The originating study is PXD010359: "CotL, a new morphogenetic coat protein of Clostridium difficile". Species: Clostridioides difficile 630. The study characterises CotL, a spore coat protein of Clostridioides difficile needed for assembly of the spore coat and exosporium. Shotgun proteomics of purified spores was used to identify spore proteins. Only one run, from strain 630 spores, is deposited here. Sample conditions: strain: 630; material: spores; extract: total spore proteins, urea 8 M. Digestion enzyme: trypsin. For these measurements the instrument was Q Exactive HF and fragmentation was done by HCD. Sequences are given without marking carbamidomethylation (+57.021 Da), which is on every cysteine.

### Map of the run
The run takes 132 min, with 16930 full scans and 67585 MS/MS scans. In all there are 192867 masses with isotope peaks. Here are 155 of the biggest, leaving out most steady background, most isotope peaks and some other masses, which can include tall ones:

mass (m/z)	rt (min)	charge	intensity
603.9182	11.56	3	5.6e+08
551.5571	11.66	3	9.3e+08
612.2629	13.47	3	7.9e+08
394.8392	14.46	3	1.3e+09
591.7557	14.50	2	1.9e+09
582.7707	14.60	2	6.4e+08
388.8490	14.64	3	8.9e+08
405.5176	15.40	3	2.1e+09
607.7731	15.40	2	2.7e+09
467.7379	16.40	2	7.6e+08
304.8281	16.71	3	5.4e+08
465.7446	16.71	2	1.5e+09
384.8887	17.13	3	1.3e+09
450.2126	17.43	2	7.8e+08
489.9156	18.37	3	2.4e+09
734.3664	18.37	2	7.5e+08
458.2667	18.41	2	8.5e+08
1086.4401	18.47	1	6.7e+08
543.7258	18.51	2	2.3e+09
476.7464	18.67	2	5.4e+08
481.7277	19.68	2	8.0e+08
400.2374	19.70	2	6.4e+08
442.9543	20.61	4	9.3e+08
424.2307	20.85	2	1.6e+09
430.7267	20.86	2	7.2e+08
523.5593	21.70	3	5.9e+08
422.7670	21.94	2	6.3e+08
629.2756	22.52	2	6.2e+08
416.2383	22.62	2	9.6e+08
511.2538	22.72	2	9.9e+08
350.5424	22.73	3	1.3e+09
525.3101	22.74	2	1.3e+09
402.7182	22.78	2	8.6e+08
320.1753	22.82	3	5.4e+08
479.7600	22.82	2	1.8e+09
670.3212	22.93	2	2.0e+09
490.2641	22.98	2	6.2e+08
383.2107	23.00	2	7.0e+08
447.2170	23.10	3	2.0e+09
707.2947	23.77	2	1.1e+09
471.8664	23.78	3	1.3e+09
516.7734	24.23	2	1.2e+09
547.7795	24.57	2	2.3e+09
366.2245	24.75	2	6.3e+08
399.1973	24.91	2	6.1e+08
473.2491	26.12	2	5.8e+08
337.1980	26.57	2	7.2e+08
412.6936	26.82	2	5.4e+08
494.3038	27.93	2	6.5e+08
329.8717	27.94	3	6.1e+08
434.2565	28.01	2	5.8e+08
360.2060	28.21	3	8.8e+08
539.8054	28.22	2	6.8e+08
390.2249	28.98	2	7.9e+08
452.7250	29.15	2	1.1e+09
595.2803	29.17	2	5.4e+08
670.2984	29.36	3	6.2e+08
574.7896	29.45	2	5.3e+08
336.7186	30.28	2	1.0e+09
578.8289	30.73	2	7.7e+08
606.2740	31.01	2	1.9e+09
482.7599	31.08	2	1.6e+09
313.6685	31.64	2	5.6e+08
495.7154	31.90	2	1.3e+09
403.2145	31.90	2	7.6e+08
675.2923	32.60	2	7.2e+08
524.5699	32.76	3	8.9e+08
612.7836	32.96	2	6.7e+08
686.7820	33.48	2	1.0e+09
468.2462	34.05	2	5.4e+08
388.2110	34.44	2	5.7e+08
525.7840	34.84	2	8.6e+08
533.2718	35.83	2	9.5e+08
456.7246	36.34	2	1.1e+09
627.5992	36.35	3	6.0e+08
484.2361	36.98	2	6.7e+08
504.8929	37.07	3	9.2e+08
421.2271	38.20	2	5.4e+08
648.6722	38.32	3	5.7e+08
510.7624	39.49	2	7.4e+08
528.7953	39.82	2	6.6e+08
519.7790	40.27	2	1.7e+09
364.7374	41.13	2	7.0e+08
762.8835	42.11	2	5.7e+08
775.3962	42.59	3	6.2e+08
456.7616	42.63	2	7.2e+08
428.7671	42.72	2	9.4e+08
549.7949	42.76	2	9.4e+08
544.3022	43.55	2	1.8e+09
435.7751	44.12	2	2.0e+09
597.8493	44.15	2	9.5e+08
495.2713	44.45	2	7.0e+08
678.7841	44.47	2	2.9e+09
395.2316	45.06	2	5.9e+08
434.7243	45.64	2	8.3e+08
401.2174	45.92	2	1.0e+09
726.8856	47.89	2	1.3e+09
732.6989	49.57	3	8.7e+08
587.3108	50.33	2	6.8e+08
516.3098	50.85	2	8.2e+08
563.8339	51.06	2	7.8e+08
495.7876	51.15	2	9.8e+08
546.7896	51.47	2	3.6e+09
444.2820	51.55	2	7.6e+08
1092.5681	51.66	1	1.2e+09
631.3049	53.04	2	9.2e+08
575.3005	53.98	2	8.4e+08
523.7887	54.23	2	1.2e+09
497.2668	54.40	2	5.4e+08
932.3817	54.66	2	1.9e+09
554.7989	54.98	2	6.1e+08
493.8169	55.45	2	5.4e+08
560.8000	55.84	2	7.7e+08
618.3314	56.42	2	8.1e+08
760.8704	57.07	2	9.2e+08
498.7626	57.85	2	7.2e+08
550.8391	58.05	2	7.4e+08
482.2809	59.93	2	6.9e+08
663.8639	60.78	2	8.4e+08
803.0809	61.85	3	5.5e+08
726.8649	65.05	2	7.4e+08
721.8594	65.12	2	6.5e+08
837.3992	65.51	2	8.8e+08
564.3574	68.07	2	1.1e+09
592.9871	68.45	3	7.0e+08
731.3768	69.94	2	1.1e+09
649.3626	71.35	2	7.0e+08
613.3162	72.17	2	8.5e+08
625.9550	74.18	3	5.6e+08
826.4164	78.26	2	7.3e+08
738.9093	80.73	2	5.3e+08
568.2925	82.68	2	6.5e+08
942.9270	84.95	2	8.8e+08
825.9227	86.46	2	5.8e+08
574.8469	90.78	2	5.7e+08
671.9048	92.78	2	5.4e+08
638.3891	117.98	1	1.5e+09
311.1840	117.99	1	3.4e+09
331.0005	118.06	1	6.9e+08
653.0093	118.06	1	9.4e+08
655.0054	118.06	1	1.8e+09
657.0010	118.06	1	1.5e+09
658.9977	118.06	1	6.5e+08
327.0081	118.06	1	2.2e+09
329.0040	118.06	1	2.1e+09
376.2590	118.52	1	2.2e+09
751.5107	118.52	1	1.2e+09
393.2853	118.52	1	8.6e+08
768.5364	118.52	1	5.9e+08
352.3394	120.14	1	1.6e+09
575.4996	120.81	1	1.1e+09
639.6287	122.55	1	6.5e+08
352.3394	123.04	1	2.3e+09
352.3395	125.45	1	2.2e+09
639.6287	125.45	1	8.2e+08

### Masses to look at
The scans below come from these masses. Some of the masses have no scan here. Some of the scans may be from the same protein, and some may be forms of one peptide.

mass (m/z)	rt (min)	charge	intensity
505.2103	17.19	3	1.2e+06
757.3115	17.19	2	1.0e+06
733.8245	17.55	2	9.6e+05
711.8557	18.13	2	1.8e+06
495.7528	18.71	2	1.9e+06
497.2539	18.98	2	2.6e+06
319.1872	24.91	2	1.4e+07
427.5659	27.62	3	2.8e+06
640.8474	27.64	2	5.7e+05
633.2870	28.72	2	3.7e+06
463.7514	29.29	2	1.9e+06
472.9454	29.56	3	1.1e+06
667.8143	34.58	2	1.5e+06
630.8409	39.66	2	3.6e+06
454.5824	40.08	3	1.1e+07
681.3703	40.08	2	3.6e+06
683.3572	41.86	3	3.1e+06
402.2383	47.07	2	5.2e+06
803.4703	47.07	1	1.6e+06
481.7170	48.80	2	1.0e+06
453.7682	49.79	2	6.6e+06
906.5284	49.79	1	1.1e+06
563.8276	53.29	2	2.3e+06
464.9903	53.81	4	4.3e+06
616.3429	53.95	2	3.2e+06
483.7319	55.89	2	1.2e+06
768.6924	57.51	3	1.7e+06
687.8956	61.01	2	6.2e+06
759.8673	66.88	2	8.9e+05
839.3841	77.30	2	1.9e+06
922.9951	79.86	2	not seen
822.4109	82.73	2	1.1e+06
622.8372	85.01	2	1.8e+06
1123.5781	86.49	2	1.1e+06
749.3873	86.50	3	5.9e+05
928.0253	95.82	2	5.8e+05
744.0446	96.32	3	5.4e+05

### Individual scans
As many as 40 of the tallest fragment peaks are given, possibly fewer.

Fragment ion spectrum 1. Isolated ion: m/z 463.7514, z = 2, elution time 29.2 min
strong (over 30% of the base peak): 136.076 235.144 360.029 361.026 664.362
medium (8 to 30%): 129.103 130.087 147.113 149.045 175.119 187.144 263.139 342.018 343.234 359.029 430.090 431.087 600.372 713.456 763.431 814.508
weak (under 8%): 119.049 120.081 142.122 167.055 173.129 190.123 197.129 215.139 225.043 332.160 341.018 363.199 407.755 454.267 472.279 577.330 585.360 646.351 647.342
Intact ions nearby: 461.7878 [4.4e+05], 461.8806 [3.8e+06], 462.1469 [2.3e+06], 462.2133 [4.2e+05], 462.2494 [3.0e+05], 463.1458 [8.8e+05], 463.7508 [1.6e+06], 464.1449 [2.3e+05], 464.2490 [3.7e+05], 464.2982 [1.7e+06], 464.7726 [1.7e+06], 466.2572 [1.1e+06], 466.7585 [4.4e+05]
Call: YVSITSTR (prob. 99%)
Protein: Maltose phosphorylase/glycosyl hydrolase/vacuolar acid trehalase (mapA, Q185X8)
Peak assignments: 175.119 is y1, 363.199 is y3, 577.330 is y5, 664.362 is y6, 763.431 is y7, 263.139 is b2, 646.351 is y6-H2O, 647.342 is y6-NH3, 332.160 is b3-H2O, 235.144 is a2, 187.144 is internal IT-CO, 197.129 is internal IT-H2O, 215.139 is internal IT, 136.076 is immonium Y

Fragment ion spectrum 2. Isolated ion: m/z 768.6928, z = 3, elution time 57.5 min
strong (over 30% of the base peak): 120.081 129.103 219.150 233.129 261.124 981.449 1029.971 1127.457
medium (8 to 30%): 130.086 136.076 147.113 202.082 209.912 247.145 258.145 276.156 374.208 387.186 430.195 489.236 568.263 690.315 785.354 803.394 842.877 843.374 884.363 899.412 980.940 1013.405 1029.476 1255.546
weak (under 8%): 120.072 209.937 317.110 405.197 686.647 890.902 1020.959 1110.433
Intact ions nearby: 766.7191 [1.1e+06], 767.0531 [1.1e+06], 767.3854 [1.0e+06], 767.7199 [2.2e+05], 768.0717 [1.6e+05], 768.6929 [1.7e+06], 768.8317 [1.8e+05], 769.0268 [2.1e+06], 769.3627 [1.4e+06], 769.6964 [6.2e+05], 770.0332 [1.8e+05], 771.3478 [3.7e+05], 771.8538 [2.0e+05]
Call: FVPYLDSNIKNEDSNYEEK (prob. 99%)
Protein: Maltose phosphorylase/glycosyl hydrolase/vacuolar acid trehalase (mapA, Q185X8)
Peak assignments: 147.113 is y1, 276.156 is y2, 405.197 is y3, 568.263 is y4, 884.363 is y7, 1013.405 is y8, 1127.457 is y9, 1255.546 is y10, 785.354 is y13^2+, 842.877 is y14^2+, 899.412 is y15^2+, 980.940 is y16^2+, 1029.476 is y17^2+, 686.647 is y17^3+, 247.145 is b2, 129.103 is y1-H2O, 130.086 is y1-NH3, 258.145 is y2-H2O, 387.186 is y3-H2O, 1110.433 is y9-NH3, 890.902 is y15-NH3^2+, 1020.959 is y17-NH3^2+, 219.150 is a2, 202.082 is internal SN, 233.129 is internal PY-CO, 261.124 is internal PY, 317.110 is internal DSN, 374.208 is internal PYL, 430.195 is internal LDSN, 489.236 is internal PYLD, 690.315 is internal PYLDSN, 120.081 is immonium F, 136.076 is immonium Y, 843.374 is y14^2+ M+1, 981.449 is y16^2+ M+1, 1029.971 is y17^2+ M+1

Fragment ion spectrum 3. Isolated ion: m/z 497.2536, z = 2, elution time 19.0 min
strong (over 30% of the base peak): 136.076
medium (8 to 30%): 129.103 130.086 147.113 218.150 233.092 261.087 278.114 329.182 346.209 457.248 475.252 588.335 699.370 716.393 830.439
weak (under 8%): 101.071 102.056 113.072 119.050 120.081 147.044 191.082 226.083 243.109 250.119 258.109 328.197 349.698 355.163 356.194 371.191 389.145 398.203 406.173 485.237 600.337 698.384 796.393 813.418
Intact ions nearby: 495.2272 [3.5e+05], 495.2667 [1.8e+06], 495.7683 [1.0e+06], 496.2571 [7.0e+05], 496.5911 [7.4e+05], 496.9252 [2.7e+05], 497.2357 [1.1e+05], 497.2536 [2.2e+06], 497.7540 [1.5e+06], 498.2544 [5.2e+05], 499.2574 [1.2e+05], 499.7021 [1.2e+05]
Call: YNQLEQAK (prob. 99%)
Protein: Maltose phosphorylase/glycosyl hydrolase/vacuolar acid trehalase (mapA, Q185X8)
Peak assignments: 147.113 is y1, 218.150 is y2, 346.209 is y3, 475.252 is y4, 588.335 is y5, 716.393 is y6, 830.439 is y7, 278.114 is b2, 406.173 is b3, 129.103 is y1-H2O, 130.086 is y1-NH3, 328.197 is y3-H2O, 329.182 is y3-NH3, 698.384 is y6-H2O, 699.370 is y6-NH3, 349.698 is y6-H2O^2+, 813.418 is y7-NH3, 261.087 is b2-NH3, 389.145 is b3-NH3, 250.119 is a2, 243.109 is internal NQ, 258.109 is internal EQ, 356.194 is internal NQL, 371.191 is internal QLE, 485.237 is internal NQLE, 101.071 is immonium Q, 102.056 is immonium E, 136.076 is immonium Y

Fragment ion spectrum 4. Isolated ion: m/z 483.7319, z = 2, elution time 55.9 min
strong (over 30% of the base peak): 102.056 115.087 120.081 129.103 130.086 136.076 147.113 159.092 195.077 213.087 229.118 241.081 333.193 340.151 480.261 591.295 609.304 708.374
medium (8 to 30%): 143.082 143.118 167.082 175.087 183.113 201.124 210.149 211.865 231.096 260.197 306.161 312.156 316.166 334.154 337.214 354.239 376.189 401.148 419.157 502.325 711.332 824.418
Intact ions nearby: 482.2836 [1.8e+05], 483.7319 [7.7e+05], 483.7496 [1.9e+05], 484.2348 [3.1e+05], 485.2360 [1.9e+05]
Call: EEVEFWK (prob. 95%)
Protein: Maltose phosphorylase/glycosyl hydrolase/vacuolar acid trehalase (mapA, Q185X8)
Peak assignments: 147.113 is y1, 333.193 is y2, 480.261 is y3, 609.304 is y4, 708.374 is y5, 129.103 is y1-H2O, 130.086 is y1-NH3, 316.166 is y2-NH3, 591.295 is y4-H2O, 241.081 is b2-H2O, 340.151 is b3-H2O, 102.056 is a1, 231.096 is a2, 201.124 is internal EV-CO, 229.118 is internal EV, 306.161 is internal FW-CO, 334.154 is internal FW, 376.189 is internal VEF, 120.081 is immonium F, 159.092 is immonium W

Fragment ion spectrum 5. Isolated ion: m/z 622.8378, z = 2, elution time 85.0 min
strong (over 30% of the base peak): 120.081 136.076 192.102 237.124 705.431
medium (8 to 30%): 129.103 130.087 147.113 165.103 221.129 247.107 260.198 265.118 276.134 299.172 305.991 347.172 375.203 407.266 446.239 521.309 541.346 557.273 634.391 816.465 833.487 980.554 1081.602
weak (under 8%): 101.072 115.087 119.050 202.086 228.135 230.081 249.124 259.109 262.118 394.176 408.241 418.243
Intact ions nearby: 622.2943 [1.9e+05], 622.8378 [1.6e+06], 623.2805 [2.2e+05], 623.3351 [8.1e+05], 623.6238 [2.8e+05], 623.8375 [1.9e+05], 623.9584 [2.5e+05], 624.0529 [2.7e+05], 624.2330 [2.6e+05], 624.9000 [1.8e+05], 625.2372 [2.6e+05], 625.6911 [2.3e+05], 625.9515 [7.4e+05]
Call: YTFQAINFLK (prob. 99%)
Protein: Glutamate racemase (murI, Q181G1)
Peak assignments: 147.113 is y1, 260.198 is y2, 407.266 is y3, 521.309 is y4, 634.391 is y5, 705.431 is y6, 833.487 is y7, 980.554 is y8, 1081.602 is y9, 265.118 is b2, 129.103 is y1-H2O, 130.087 is y1-NH3, 816.465 is y7-NH3, 247.107 is b2-H2O, 394.176 is b3-H2O, 237.124 is a2, 221.129 is internal TF-CO, 228.135 is internal IN, 249.124 is internal TF, 262.118 is internal NF, 276.134 is internal FQ, 299.172 is internal AIN, 347.172 is internal FQA, 375.203 is internal INF, 446.239 is internal AINF, 101.072 is immonium Q, 120.081 is immonium F, 136.076 is immonium Y

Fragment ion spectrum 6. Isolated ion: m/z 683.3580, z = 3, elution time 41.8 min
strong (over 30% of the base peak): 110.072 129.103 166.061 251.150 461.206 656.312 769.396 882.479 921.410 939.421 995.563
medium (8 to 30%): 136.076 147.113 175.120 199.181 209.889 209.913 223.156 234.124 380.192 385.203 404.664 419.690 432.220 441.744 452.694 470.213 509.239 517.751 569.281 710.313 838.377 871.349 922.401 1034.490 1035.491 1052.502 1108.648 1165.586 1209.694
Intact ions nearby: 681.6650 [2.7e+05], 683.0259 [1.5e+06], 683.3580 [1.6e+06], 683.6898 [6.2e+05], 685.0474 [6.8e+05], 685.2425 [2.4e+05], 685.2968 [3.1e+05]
Call: IHEESNQTIIIISHQER at M+1 (prob. 99%)
Protein: ABC-type transport system, ATP-binding protein (CD630_36080, Q181L0)
Peak assignments: 175.120 is y1, 432.220 is y3, 569.281 is y4, 656.312 is y5, 769.396 is y6, 385.203 is y6^2+, 882.479 is y7, 441.744 is y7^2+, 995.563 is y8, 1108.648 is y9, 1209.694 is y10, 251.150 is b2, 380.192 is b3, 509.239 is b4, 710.313 is b6, 838.377 is b7, 419.690 is b7^2+, 939.421 is b8, 470.213 is b8^2+, 1052.502 is b9, 1165.586 is b10, 921.410 is b8-H2O, 922.401 is b8-NH3, 461.206 is b8-H2O^2+, 1034.490 is b9-H2O, 517.751 is b9-H2O^2+, 223.156 is a2, 110.072 is immonium H, 1035.491 is b9-H2O M+1

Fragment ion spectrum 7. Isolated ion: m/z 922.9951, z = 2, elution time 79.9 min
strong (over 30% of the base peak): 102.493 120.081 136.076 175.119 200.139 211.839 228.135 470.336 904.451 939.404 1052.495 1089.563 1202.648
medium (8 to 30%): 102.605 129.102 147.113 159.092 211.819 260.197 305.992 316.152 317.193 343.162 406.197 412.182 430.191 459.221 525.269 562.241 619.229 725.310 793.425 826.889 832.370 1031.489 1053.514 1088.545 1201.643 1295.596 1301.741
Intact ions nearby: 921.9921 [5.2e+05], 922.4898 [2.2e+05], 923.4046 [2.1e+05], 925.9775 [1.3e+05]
Call: NIDSLVLGCTHYPILK at M+2 (prob. 99%)
Protein: Glutamate racemase (murI, Q181G1)
Peak assignments: 147.113 is y1, 260.197 is y2, 470.336 is y4, 1088.545 is y9, 1201.643 is y10, 228.135 is b2, 343.162 is b3, 430.191 is b4, 129.102 is y1-H2O, 412.182 is b4-H2O, 525.269 is b5-H2O, 200.139 is a2, 316.152 is internal IDS, 136.076 is immonium Y, 1202.648 is y10 M+1

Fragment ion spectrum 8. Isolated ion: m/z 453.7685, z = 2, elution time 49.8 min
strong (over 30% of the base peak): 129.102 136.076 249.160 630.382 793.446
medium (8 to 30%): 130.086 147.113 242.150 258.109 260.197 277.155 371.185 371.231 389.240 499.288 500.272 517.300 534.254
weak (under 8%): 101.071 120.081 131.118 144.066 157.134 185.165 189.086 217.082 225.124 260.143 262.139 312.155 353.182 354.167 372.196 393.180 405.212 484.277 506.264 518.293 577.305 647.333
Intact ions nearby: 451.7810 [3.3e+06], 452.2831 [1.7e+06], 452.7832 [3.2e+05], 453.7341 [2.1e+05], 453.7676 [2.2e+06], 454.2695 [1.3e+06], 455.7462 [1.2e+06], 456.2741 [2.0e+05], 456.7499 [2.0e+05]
Call: IYLQELK (prob. 99%)
Protein: Glutamate racemase (murI, Q181G1)
Peak assignments: 147.113 is y1, 260.197 is y2, 389.240 is y3, 517.300 is y4, 630.382 is y5, 793.446 is y6, 277.155 is b2, 518.293 is b4, 129.102 is y1-H2O, 130.086 is y1-NH3, 371.231 is y3-H2O, 499.288 is y4-H2O, 500.272 is y4-NH3, 249.160 is a2, 242.150 is internal LQ, 258.109 is internal QE, 405.212 is internal YLQ, 484.277 is internal LQEL, 534.254 is internal YLQE, 101.071 is immonium Q, 136.076 is immonium Y

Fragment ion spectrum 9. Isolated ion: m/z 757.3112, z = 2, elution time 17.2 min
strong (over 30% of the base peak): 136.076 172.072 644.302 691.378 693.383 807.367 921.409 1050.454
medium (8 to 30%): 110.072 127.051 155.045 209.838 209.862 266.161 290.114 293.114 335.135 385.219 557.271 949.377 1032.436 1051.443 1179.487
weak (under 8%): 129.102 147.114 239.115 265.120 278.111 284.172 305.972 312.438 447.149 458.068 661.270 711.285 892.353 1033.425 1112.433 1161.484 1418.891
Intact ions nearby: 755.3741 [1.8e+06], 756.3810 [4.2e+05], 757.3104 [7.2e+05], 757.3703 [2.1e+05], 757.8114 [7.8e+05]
Call: GNYEENYSGDTHK (prob. 99%)
Protein: Maltose phosphorylase/glycosyl hydrolase/vacuolar acid trehalase (mapA, Q185X8)
Peak assignments: 147.114 is y1, 284.172 is y2, 385.219 is y3, 557.271 is y5, 644.302 is y6, 807.367 is y7, 921.409 is y8, 1050.454 is y9, 1179.487 is y10, 172.072 is b2, 335.135 is b3, 129.102 is y1-H2O, 266.161 is y2-H2O, 1032.436 is y9-H2O, 1033.425 is y9-NH3, 1161.484 is y10-H2O, 155.045 is b2-NH3, 447.149 is b4-NH3, 239.115 is internal TH, 265.120 is internal YE-CO, 293.114 is internal YE, 110.072 is immonium H, 136.076 is immonium Y

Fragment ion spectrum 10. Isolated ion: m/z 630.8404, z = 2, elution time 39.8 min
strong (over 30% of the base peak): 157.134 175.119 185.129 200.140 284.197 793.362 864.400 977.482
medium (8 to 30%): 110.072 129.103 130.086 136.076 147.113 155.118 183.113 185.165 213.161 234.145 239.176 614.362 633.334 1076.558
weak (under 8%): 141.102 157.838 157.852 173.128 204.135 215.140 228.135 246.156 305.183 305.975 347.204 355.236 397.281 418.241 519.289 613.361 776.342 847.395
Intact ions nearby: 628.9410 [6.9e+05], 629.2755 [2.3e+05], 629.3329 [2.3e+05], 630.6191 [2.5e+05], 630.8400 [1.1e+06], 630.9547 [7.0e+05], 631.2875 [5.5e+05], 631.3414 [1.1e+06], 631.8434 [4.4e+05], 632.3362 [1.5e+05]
Call: AIVIACNTATAR (prob. 99%)
Protein: Glutamate racemase (murI, Q181G1)
Peak assignments: 175.119 is y1, 246.156 is y2, 347.204 is y3, 418.241 is y4, 519.289 is y5, 633.334 is y6, 793.362 is y7, 864.400 is y8, 977.482 is y9, 1076.558 is y10, 185.129 is b2, 284.197 is b3, 397.281 is b4, 776.342 is y7-NH3, 157.134 is a2, 185.165 is internal IV-CO, 213.161 is internal IV

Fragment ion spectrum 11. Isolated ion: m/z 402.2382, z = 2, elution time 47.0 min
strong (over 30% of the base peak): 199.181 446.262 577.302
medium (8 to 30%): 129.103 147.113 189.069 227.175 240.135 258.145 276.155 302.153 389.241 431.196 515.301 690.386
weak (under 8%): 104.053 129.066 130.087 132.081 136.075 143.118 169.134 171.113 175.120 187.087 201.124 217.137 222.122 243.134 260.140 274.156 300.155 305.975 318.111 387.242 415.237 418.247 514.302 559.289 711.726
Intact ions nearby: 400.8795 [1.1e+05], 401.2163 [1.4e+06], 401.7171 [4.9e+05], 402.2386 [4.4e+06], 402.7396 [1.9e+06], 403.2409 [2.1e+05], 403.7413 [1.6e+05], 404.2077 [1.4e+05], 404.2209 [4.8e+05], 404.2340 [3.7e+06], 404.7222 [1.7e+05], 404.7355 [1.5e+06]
Call: LIMGIEK (prob. 99%)
Protein: ABC-type transport system, ATP-binding protein (CD630_36080, Q181L0)
Peak assignments: 147.113 is y1, 276.155 is y2, 389.241 is y3, 446.262 is y4, 577.302 is y5, 690.386 is y6, 227.175 is b2, 415.237 is b4, 129.103 is y1-H2O, 130.087 is y1-NH3, 258.145 is y2-H2O, 559.289 is y5-H2O, 199.181 is a2, 387.242 is a4, 143.118 is internal GI-CO, 171.113 is internal GI, 189.069 is internal MG, 243.134 is internal IE, 300.155 is internal GIE, 302.153 is internal IMG, 431.196 is internal MGIE, 104.053 is immonium M

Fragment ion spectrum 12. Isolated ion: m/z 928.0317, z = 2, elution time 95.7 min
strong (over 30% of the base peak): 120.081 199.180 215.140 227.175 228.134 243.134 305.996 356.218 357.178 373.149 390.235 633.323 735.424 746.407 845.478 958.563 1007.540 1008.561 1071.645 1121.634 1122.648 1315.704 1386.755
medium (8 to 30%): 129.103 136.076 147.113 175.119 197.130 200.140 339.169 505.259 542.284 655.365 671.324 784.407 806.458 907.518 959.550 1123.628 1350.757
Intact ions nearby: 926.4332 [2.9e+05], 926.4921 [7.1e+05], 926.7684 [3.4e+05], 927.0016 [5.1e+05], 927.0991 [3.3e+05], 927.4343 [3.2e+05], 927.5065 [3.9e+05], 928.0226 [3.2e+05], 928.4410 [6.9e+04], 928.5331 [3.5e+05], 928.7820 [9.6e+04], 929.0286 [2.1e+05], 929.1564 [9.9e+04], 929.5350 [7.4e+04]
Call: ILELADEIIVLQDGSVK (prob. 90%)
Protein: ABC-type transport system, ATP-binding protein (CD630_36080, Q181L0)
Peak assignments: 147.113 is y1, 390.235 is y4, 505.259 is y5, 633.323 is y6, 746.407 is y7, 845.478 is y8, 958.563 is y9, 1071.645 is y10, 1315.704 is y12, 1386.755 is y13, 227.175 is b2, 356.218 is b3, 655.365 is b6, 784.407 is b7, 129.103 is y1-H2O, 199.180 is a2, 215.140 is internal LE-CO, 243.134 is internal LE, 357.178 is internal LQD

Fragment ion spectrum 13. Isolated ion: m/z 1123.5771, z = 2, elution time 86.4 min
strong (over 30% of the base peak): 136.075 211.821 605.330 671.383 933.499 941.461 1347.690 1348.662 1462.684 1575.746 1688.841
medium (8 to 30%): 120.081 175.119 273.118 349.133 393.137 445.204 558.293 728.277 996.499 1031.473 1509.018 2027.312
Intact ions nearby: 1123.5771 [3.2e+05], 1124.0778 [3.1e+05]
Call: ATSGQIILDGEDITNLSITER (prob. 90%)
Protein: ABC-type transport system, ATP-binding protein (CD630_36080, Q181L0)
Peak assignments: 175.119 is y1, 605.330 is y5, 933.499 is y8, 1347.690 is y12, 1462.684 is y13, 1688.841 is y15, 445.204 is b5, 558.293 is b6, 671.383 is b7, 273.118 is internal SGQ

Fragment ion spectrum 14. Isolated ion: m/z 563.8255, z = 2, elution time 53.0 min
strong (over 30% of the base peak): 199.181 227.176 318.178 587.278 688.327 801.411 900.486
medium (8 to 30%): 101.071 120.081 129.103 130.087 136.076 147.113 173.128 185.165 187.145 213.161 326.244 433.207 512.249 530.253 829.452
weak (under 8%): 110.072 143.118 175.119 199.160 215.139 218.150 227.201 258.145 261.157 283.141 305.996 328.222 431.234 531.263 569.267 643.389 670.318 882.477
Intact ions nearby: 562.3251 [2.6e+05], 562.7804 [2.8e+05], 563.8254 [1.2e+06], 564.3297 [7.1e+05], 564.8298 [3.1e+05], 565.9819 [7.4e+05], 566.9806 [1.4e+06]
Call: LIVITGPN[Deamidated]GGGK (prob. 99%)
Protein: ABC-type transport system, ATP-binding protein (CD630_36080, Q181L0)
Peak assignments: 147.113 is y1, 261.157 is y3, 318.178 is y4, 433.207 is y5, 530.253 is y6, 587.278 is y7, 688.327 is y8, 801.411 is y9, 900.486 is y10, 227.176 is b2, 326.244 is b3, 129.103 is y1-H2O, 130.087 is y1-NH3, 670.318 is y8-H2O, 882.477 is y10-H2O, 199.181 is a2, 185.165 is internal IV-CO, 187.145 is internal IT-CO, 213.161 is internal IV, 215.139 is internal IT

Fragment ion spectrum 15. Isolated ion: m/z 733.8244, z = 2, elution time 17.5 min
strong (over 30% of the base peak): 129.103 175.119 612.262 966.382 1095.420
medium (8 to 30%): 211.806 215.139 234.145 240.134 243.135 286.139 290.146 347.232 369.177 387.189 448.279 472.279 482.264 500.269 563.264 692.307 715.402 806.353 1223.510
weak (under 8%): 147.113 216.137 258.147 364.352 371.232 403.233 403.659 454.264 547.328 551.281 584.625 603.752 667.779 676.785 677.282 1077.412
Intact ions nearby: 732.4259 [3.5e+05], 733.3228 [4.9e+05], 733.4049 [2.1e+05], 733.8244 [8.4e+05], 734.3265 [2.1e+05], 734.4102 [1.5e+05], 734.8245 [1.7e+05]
Call: LEKECNECIDR at M+1 (prob. 99%)
Protein: Maltose phosphorylase/glycosyl hydrolase/vacuolar acid trehalase (mapA, Q185X8)
Peak assignments: 175.119 is y1, 290.146 is y2, 403.233 is y3, 563.264 is y4, 692.307 is y5, 806.353 is y6, 966.382 is y7, 1095.420 is y8, 1223.510 is y9, 612.262 is y9^2+, 676.785 is y10^2+, 243.135 is b2, 371.232 is b3, 500.269 is b4, 1077.412 is y8-H2O, 603.752 is y9-NH3^2+, 667.779 is y10-H2O^2+, 482.264 is b4-H2O, 215.139 is a2, 472.279 is a4, 240.134 is internal EK-H2O, 258.147 is internal EK, 369.177 is internal EKE-H2O, 387.189 is internal EKE, 677.282 is y10^2+ M+1

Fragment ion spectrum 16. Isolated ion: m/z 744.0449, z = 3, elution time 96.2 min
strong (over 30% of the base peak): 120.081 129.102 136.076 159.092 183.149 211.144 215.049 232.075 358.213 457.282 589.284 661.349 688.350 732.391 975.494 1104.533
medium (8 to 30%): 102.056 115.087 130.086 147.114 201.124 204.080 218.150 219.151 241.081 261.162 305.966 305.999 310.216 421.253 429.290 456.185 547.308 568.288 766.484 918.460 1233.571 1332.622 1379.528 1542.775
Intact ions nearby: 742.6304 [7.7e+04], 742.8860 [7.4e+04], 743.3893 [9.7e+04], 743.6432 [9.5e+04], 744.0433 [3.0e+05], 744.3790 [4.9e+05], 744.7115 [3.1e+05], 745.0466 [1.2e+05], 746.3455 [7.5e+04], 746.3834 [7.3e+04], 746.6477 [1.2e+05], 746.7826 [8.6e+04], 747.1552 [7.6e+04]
Call: ACPLFVPIVEEGWANTEVAK (prob. 99%)
Protein: Glutamate racemase (murI, Q181G1)
Peak assignments: 147.114 is y1, 218.150 is y2, 547.308 is y5, 661.349 is y6, 732.391 is y7, 918.460 is y8, 975.494 is y9, 1104.533 is y10, 1233.571 is y11, 1332.622 is y12, 1542.775 is y14, 232.075 is b2, 589.284 is b5, 688.350 is b6, 129.102 is y1-H2O, 130.086 is y1-NH3, 201.124 is y2-NH3, 204.080 is a2, 183.149 is internal PL-CO, 211.144 is internal PL, 261.162 is internal LF, 310.216 is internal VPI, 358.213 is internal PLF, 457.282 is internal PLFV, 102.056 is immonium E, 120.081 is immonium F, 159.092 is immonium W

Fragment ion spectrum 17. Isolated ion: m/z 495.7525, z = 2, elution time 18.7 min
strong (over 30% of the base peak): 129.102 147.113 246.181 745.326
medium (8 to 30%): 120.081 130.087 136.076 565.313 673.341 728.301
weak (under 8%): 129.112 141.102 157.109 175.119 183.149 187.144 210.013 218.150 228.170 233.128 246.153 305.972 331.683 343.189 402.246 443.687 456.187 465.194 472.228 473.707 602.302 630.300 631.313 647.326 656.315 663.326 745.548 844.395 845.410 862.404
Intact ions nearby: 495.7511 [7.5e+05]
Call: RWESADVK (prob. 99%)
Protein: Maltose phosphorylase/glycosyl hydrolase/vacuolar acid trehalase (mapA, Q185X8)
Peak assignments: 147.113 is y1, 246.181 is y2, 343.189 is b2, 472.228 is b3, 630.300 is b5, 745.326 is b6, 844.395 is b7, 129.102 is y1-H2O, 130.087 is y1-NH3, 228.170 is y2-H2O, 728.301 is b6-NH3, 129.112 is a1, 602.302 is a5

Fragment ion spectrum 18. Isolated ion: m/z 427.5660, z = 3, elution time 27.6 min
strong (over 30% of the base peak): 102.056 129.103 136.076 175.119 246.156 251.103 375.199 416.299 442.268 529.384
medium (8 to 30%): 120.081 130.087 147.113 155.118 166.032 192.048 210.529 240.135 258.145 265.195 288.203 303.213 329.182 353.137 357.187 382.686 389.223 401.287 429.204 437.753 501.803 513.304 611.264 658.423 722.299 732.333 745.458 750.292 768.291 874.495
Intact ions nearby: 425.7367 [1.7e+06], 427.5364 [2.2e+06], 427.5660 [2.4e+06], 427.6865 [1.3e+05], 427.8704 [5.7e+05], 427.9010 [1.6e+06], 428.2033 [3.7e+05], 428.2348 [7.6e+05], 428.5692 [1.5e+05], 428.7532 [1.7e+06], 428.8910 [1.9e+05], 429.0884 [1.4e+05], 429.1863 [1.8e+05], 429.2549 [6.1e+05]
Call: DYKESELLRK (prob. 99%)
Protein: Maltose phosphorylase/glycosyl hydrolase/vacuolar acid trehalase (mapA, Q185X8)
Peak assignments: 147.113 is y1, 303.213 is y2, 416.299 is y3, 529.384 is y4, 265.195 is y4^2+, 658.423 is y5, 745.458 is y6, 874.495 is y7, 437.753 is y7^2+, 501.803 is y8^2+, 389.223 is y9^3+, 129.103 is y1-H2O, 130.087 is y1-NH3, 251.103 is a2, 102.056 is immonium E, 136.076 is immonium Y

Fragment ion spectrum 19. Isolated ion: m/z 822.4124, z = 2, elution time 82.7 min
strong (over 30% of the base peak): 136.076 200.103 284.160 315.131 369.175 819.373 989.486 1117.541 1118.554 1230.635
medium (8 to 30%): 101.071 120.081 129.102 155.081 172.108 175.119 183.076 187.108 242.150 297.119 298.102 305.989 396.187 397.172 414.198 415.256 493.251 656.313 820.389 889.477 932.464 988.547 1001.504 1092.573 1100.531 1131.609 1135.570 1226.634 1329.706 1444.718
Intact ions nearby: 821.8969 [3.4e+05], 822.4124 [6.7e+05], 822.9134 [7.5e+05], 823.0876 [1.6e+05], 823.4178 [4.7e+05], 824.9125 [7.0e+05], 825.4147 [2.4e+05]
Call: QADVLQGIYYFGNR (prob. 99%)
Protein: Maltose phosphorylase/glycosyl hydrolase/vacuolar acid trehalase (mapA, Q185X8)
Peak assignments: 175.119 is y1, 493.251 is y4, 656.313 is y5, 819.373 is y6, 932.464 is y7, 989.486 is y8, 1117.541 is y9, 1230.635 is y10, 1329.706 is y11, 1444.718 is y12, 200.103 is b2, 315.131 is b3, 414.198 is b4, 1100.531 is y9-NH3, 183.076 is b2-NH3, 297.119 is b3-H2O, 298.102 is b3-NH3, 396.187 is b4-H2O, 397.172 is b4-NH3, 101.071 is a1, 172.108 is a2, 242.150 is internal LQ, 120.081 is immonium F, 136.076 is immonium Y, 1118.554 is y9 M+1

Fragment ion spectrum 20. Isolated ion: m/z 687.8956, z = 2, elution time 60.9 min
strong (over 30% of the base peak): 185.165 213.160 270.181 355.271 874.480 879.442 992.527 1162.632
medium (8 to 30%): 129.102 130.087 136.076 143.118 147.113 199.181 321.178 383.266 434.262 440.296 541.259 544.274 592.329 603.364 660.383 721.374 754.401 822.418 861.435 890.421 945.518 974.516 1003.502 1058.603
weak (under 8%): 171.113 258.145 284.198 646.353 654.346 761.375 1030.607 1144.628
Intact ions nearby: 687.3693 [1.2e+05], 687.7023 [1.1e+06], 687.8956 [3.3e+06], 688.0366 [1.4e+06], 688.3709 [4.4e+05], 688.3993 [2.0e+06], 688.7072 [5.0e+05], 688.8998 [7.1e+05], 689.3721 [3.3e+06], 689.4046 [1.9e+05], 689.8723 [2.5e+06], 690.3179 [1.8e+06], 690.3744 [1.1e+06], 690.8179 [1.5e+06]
Call: IVGIIGTEGTISSK (prob. 99%)
Protein: Glutamate racemase (murI, Q181G1)
Peak assignments: 147.113 is y1, 321.178 is y3, 434.262 is y4, 592.329 is y6, 721.374 is y7, 822.418 is y8, 879.442 is y9, 992.527 is y10, 1162.632 is y12, 213.160 is b2, 270.181 is b3, 383.266 is b4, 129.102 is y1-H2O, 130.087 is y1-NH3, 861.435 is y9-H2O, 974.516 is y10-H2O, 1144.628 is y12-H2O, 185.165 is a2, 355.271 is a4, 143.118 is internal GI-CO, 171.113 is internal GI, 284.198 is internal GII

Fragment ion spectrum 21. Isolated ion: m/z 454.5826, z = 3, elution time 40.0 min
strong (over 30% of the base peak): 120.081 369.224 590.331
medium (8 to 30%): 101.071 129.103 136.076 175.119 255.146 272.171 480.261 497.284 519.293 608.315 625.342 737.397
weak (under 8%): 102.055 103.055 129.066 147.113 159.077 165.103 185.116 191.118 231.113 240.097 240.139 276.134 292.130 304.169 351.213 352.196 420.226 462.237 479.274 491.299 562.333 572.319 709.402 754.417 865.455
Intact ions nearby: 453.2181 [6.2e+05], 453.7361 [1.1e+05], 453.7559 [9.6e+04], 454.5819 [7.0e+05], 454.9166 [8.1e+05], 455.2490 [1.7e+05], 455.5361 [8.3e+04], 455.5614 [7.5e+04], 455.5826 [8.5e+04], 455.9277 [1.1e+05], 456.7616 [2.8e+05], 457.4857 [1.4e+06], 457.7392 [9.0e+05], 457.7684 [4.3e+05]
Call: KGIGYAFQQPPR (prob. 99%)
Protein: ABC-type transport system, ATP-binding protein (CD630_36080, Q181L0)
Peak assignments: 175.119 is y1, 272.171 is y2, 369.224 is y3, 185.116 is y3^2+, 497.284 is y4, 625.342 is y5, 519.293 is b5, 590.331 is b6, 737.397 is b7, 865.455 is b8, 255.146 is y2-NH3, 351.213 is y3-H2O, 352.196 is y3-NH3, 479.274 is y4-H2O, 480.261 is y4-NH3, 608.315 is y5-NH3, 572.319 is b6-H2O, 491.299 is a5, 562.333 is a6, 709.402 is a7, 276.134 is internal FQ, 292.130 is internal GYA, 101.071 is immonium Q, 120.081 is immonium F, 136.076 is immonium Y

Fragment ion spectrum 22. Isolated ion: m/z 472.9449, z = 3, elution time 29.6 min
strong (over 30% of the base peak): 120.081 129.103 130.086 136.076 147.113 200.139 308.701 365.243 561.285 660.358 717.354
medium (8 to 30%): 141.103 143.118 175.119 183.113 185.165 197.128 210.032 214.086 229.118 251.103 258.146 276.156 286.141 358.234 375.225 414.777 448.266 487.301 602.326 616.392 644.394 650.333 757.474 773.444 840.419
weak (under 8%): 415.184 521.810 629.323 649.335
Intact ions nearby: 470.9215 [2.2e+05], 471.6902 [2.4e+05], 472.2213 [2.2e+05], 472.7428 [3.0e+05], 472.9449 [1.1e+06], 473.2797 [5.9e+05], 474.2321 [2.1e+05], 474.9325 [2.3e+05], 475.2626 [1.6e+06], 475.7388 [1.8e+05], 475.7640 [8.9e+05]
Call: YRKPVLVGEVEK (prob. 99%)
Protein: Transposase IS200/IS605-like OrfA (CD630_02150, Q18CV0)
Peak assignments: 147.113 is y1, 276.156 is y2, 375.225 is y3, 561.285 is y5, 660.358 is y6, 773.444 is y7, 448.266 is b3, 644.394 is b5, 757.474 is b6, 521.810 is b9^2+, 129.103 is y1-H2O, 130.086 is y1-NH3, 258.146 is y2-H2O, 616.392 is a5, 286.141 is internal VGE, 415.184 is internal GEVE, 136.076 is immonium Y

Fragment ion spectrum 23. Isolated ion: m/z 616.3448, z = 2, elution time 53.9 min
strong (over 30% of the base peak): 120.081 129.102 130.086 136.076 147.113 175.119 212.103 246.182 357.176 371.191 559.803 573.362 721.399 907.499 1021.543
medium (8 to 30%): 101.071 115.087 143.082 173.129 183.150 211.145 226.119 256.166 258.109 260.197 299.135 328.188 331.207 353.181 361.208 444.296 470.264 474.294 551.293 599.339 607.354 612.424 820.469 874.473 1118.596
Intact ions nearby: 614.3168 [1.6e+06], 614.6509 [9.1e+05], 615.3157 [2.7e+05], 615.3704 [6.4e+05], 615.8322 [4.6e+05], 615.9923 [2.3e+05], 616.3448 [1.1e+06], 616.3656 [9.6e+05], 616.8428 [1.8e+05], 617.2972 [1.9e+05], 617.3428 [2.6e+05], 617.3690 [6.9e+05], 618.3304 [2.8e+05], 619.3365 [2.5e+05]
Call: IPNSVNYIGVR (prob. 99%)
Protein: Maltose phosphorylase/glycosyl hydrolase/vacuolar acid trehalase (mapA, Q185X8)
Peak assignments: 175.119 is y1, 331.207 is y3, 444.296 is y4, 607.354 is y5, 721.399 is y6, 820.469 is y7, 907.499 is y8, 1021.543 is y9, 1118.596 is y10, 559.803 is y10^2+, 211.145 is b2, 551.293 is y10-NH3^2+, 183.150 is a2, 212.103 is internal PN, 299.135 is internal PNS, 136.076 is immonium Y

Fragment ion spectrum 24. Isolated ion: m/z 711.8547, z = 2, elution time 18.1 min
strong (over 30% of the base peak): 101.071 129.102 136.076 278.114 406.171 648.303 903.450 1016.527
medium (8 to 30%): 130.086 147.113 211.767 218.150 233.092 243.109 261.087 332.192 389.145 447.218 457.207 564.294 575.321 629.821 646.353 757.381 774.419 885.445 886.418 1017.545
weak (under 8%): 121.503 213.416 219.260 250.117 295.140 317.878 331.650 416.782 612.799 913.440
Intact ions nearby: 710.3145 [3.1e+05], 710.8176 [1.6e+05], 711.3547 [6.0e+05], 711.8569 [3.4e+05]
Call: YNQLEQAKDNAK at M+1 (prob. 99%)
Protein: Maltose phosphorylase/glycosyl hydrolase/vacuolar acid trehalase (mapA, Q185X8)
Peak assignments: 147.113 is y1, 218.150 is y2, 332.192 is y3, 447.218 is y4, 575.321 is y5, 646.353 is y6, 774.419 is y7, 903.450 is y8, 1016.527 is y9, 629.821 is y11^2+, 278.114 is b2, 406.171 is b3, 648.303 is b5, 129.102 is y1-H2O, 130.086 is y1-NH3, 757.381 is y7-NH3, 885.445 is y8-H2O, 886.418 is y8-NH3, 564.294 is y10-NH3^2+, 261.087 is b2-NH3, 389.145 is b3-NH3, 250.117 is a2, 243.109 is internal NQ, 101.071 is immonium Q, 136.076 is immonium Y

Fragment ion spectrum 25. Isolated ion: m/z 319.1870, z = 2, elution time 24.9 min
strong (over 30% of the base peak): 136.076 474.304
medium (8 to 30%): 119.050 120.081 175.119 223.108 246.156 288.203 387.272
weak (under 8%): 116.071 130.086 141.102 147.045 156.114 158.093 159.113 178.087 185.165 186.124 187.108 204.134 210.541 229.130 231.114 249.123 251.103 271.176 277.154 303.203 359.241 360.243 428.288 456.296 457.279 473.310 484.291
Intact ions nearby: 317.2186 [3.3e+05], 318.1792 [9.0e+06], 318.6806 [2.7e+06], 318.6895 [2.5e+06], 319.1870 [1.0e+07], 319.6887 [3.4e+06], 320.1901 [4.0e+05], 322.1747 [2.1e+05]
Call: unassigned

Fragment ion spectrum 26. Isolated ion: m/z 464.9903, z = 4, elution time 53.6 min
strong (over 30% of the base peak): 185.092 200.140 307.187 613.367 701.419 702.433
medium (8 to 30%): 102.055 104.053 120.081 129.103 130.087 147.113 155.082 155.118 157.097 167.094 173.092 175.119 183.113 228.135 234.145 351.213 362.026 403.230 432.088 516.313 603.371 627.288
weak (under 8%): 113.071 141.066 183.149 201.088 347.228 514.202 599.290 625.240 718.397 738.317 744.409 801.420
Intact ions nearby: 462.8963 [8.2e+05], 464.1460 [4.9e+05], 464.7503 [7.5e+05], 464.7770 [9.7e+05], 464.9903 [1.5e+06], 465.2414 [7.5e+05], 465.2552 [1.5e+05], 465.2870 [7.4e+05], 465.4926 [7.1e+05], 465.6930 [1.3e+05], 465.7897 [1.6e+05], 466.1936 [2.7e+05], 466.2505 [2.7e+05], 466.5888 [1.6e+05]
Call: no confident match

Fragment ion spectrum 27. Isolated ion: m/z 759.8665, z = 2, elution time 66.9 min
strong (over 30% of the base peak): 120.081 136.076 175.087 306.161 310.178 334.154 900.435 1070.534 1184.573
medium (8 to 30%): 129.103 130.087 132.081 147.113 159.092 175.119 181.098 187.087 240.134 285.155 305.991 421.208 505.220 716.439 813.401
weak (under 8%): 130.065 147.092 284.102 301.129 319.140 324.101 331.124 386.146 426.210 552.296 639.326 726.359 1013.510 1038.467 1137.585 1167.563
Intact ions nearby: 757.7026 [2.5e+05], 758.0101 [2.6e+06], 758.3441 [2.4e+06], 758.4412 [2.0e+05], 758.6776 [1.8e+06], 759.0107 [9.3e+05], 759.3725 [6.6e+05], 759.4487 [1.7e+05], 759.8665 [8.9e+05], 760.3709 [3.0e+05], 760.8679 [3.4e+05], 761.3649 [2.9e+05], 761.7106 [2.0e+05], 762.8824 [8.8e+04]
Call: FWNGISSSSLEYK at M+1 (prob. 99%)
Protein: Maltose phosphorylase/glycosyl hydrolase/vacuolar acid trehalase (mapA, Q185X8)
Peak assignments: 147.113 is y1, 310.178 is y2, 552.296 is y4, 639.326 is y5, 726.359 is y6, 813.401 is y7, 900.435 is y8, 1013.510 is y9, 1070.534 is y10, 1184.573 is y11, 334.154 is b2, 505.220 is b4, 129.103 is y1-H2O, 130.087 is y1-NH3, 421.208 is y3-H2O, 1167.563 is y11-NH3, 306.161 is a2, 285.155 is internal NGI, 301.129 is internal WN, 120.081 is immonium F, 136.076 is immonium Y, 159.092 is immonium W

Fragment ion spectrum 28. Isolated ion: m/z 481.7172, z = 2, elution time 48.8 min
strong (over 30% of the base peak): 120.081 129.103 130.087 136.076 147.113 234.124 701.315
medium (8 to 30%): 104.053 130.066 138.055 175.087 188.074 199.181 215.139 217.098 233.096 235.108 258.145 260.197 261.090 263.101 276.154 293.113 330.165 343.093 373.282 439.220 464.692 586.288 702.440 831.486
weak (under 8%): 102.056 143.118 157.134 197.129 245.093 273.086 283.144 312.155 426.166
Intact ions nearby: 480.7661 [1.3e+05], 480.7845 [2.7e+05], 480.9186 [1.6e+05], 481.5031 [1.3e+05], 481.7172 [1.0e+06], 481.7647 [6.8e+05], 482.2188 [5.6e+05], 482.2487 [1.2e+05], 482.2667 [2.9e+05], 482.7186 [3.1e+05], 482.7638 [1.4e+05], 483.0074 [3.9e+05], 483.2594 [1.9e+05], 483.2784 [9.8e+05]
Call: NFDFYEK (prob. 99%)
Protein: Maltose phosphorylase/glycosyl hydrolase/vacuolar acid trehalase (mapA, Q185X8)
Peak assignments: 147.113 is y1, 276.154 is y2, 439.220 is y3, 586.288 is y4, 701.315 is y5, 129.103 is y1-H2O, 130.087 is y1-NH3, 258.145 is y2-H2O, 245.093 is b2-NH3, 234.124 is a2, 235.108 is internal FD-CO, 263.101 is internal FD, 293.113 is internal YE, 426.166 is internal DFY, 102.056 is immonium E, 120.081 is immonium F, 136.076 is immonium Y

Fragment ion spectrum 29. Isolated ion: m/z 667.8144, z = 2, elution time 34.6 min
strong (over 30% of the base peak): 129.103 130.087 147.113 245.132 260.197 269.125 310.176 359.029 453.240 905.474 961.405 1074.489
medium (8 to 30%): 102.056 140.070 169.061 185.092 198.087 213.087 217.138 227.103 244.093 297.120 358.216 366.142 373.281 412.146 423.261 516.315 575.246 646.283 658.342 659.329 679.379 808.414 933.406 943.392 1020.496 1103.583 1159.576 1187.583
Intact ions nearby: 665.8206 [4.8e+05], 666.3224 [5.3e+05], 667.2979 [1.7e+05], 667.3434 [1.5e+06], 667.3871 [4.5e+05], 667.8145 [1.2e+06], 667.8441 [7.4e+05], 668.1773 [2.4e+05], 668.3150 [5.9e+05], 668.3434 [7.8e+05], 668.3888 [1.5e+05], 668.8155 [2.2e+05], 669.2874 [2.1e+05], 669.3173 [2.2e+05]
Call: EGGADPEYNAALK (prob. 99%)
Protein: Probable transcriptional regulatory protein CD630_07950 (CD630_07950, Q189Y9)
Peak assignments: 147.113 is y1, 260.197 is y2, 516.315 is y5, 679.379 is y6, 808.414 is y7, 905.474 is y8, 453.240 is y8^2+, 1020.496 is y9, 244.093 is b3, 129.103 is y1-H2O, 130.087 is y1-NH3, 169.061 is b2-H2O, 297.120 is b4-H2O, 412.146 is b5-H2O, 102.056 is a1, 185.092 is internal DP-CO, 213.087 is internal DP, 227.103 is internal PE, 575.246 is internal PEYNA, 646.283 is internal PEYNAA

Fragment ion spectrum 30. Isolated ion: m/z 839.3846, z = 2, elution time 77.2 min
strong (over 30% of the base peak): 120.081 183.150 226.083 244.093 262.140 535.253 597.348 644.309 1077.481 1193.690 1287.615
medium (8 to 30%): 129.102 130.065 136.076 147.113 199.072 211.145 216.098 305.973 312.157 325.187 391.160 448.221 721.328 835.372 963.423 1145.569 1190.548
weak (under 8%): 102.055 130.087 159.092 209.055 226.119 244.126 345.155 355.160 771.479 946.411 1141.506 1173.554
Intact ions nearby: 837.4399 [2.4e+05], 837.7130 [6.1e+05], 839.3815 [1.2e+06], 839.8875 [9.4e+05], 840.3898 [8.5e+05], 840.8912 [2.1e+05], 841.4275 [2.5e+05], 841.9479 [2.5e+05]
Call: ENFPLNQNWSWDK (prob. 99%)
Protein: Maltose phosphorylase/glycosyl hydrolase/vacuolar acid trehalase (mapA, Q185X8)
Peak assignments: 147.113 is y1, 262.140 is y2, 448.221 is y3, 535.253 is y4, 721.328 is y5, 835.372 is y6, 963.423 is y7, 1077.481 is y8, 1190.548 is y9, 1287.615 is y10, 644.309 is y10^2+, 244.093 is b2, 391.160 is b3, 129.102 is y1-H2O, 130.087 is y1-NH3, 244.126 is y2-H2O, 946.411 is y7-NH3, 1173.554 is y9-NH3, 226.083 is b2-H2O, 102.055 is a1, 216.098 is a2, 183.150 is internal PL-CO, 211.145 is internal PL, 325.187 is internal PLN, 120.081 is immonium F, 159.092 is immonium W

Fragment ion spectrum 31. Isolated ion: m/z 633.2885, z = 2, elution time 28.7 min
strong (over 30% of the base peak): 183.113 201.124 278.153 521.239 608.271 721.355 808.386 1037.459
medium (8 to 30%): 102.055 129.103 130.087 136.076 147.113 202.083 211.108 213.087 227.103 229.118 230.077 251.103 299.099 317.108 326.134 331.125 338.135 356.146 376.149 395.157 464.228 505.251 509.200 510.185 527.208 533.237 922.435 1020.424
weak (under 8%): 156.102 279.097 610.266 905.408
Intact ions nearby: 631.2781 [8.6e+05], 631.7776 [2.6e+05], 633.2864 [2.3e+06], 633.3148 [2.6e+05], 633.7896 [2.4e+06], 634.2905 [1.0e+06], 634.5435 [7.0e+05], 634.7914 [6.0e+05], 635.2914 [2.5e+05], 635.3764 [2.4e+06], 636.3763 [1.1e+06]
Call: EVDNSLSGGEMK (prob. 99%)
Protein: ABC-type transport system, ATP-binding protein (CD630_36080, Q181L0)
Peak assignments: 147.113 is y1, 278.153 is y2, 521.239 is y5, 608.271 is y6, 721.355 is y7, 808.386 is y8, 922.435 is y9, 1037.459 is y10, 229.118 is b2, 129.103 is y1-H2O, 130.087 is y1-NH3, 905.408 is y9-NH3, 1020.424 is y10-NH3, 211.108 is b2-H2O, 326.134 is b3-H2O, 527.208 is b5-H2O, 102.055 is a1, 201.124 is a2, 202.083 is internal NS, 230.077 is internal DN, 299.099 is internal DNS-H2O, 317.108 is internal DNS, 331.125 is internal SGGE

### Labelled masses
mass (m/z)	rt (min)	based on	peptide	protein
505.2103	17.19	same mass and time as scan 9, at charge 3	GNYEENYSGDTHK	mapA
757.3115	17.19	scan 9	GNYEENYSGDTHK	mapA
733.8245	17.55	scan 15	LEKECNECIDR at M+1	mapA
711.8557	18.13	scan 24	YNQLEQAKDNAK at M+1	mapA
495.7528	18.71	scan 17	RWESADVK	mapA
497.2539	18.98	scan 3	YNQLEQAK	mapA
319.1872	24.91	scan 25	unlabelled	-
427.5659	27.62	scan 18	DYKESELLRK	mapA
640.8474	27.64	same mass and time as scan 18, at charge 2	DYKESELLRK	mapA
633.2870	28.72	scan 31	EVDNSLSGGEMK	ABC-type transport system, ATP-binding protein (Q181L0)
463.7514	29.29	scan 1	YVSITSTR	mapA
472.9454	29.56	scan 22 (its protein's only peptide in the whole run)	YRKPVLVGEVEK	Transposase IS200/IS605-like OrfA (Q18CV0) (rests on one peptide)
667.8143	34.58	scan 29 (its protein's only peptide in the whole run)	EGGADPEYNAALK	CD630_07950 (rests on one peptide)
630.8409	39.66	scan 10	AIVIACNTATAR	murI
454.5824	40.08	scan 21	KGIGYAFQQPPR	ABC-type transport system, ATP-binding protein (Q181L0)
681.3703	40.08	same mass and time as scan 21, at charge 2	KGIGYAFQQPPR	ABC-type transport system, ATP-binding protein (Q181L0)
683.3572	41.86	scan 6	IHEESNQTIIIISHQER at M+1	ABC-type transport system, ATP-binding protein (Q181L0)
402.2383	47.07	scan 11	LIMGIEK	ABC-type transport system, ATP-binding protein (Q181L0)
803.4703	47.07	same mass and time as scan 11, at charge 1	LIMGIEK	ABC-type transport system, ATP-binding protein (Q181L0)
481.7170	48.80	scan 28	NFDFYEK	mapA
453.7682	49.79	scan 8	IYLQELK	murI
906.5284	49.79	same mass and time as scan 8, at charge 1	IYLQELK	murI
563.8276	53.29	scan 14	LIVITGPN[Deamidated]GGGK	ABC-type transport system, ATP-binding protein (Q181L0)
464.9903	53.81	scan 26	unlabelled	-
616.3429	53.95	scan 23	IPNSVNYIGVR	mapA
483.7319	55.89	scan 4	EEVEFWK	mapA
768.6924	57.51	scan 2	FVPYLDSNIKNEDSNYEEK	mapA
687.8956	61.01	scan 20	IVGIIGTEGTISSK	murI
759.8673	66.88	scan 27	FWNGISSSSLEYK at M+1	mapA
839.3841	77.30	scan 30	ENFPLNQNWSWDK	mapA
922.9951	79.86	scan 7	NIDSLVLGCTHYPILK at M+2	murI
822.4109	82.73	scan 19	QADVLQGIYYFGNR	mapA
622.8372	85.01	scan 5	YTFQAINFLK	murI
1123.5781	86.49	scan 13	ATSGQIILDGEDITNLSITER	ABC-type transport system, ATP-binding protein (Q181L0)
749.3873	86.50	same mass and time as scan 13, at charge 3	ATSGQIILDGEDITNLSITER	ABC-type transport system, ATP-binding protein (Q181L0)
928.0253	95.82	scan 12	ILELADEIIVLQDGSVK	ABC-type transport system, ATP-binding protein (Q181L0)
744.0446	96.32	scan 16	ACPLFVPIVEEGWANTEVAK	murI

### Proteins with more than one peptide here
- Scans 1, 2, 3, 4, 9, 15, 17, 18, 19, 23, 24, 27, 28 and 30: 14 peptides of Maltose phosphorylase/glycosyl hydrolase/vacuolar acid trehalase (mapA, Q185X8). These scans cover residues 41-53, 82-92, 167-198, 260-277, 304-311, 385-396, 516-526, 532-538, 575-587, 596-609 and 618-624 of its 761 residues.
- Scans 5, 7, 8, 10, 16 and 20: 6 peptides of Glutamate racemase (murI, Q181G1). These scans cover residues 53-62, 68-79, 111-124, 143-162, 167-173 and 176-191 of its 268 residues.
- Scans 6, 11, 12, 13, 14, 21 and 31: 7 peptides of ABC-type transport system, ATP-binding protein (CD630_36080, Q181L0). These scans cover residues 33-44, 50-77, 80-91, 132-143 and 182-215 of its 242 residues.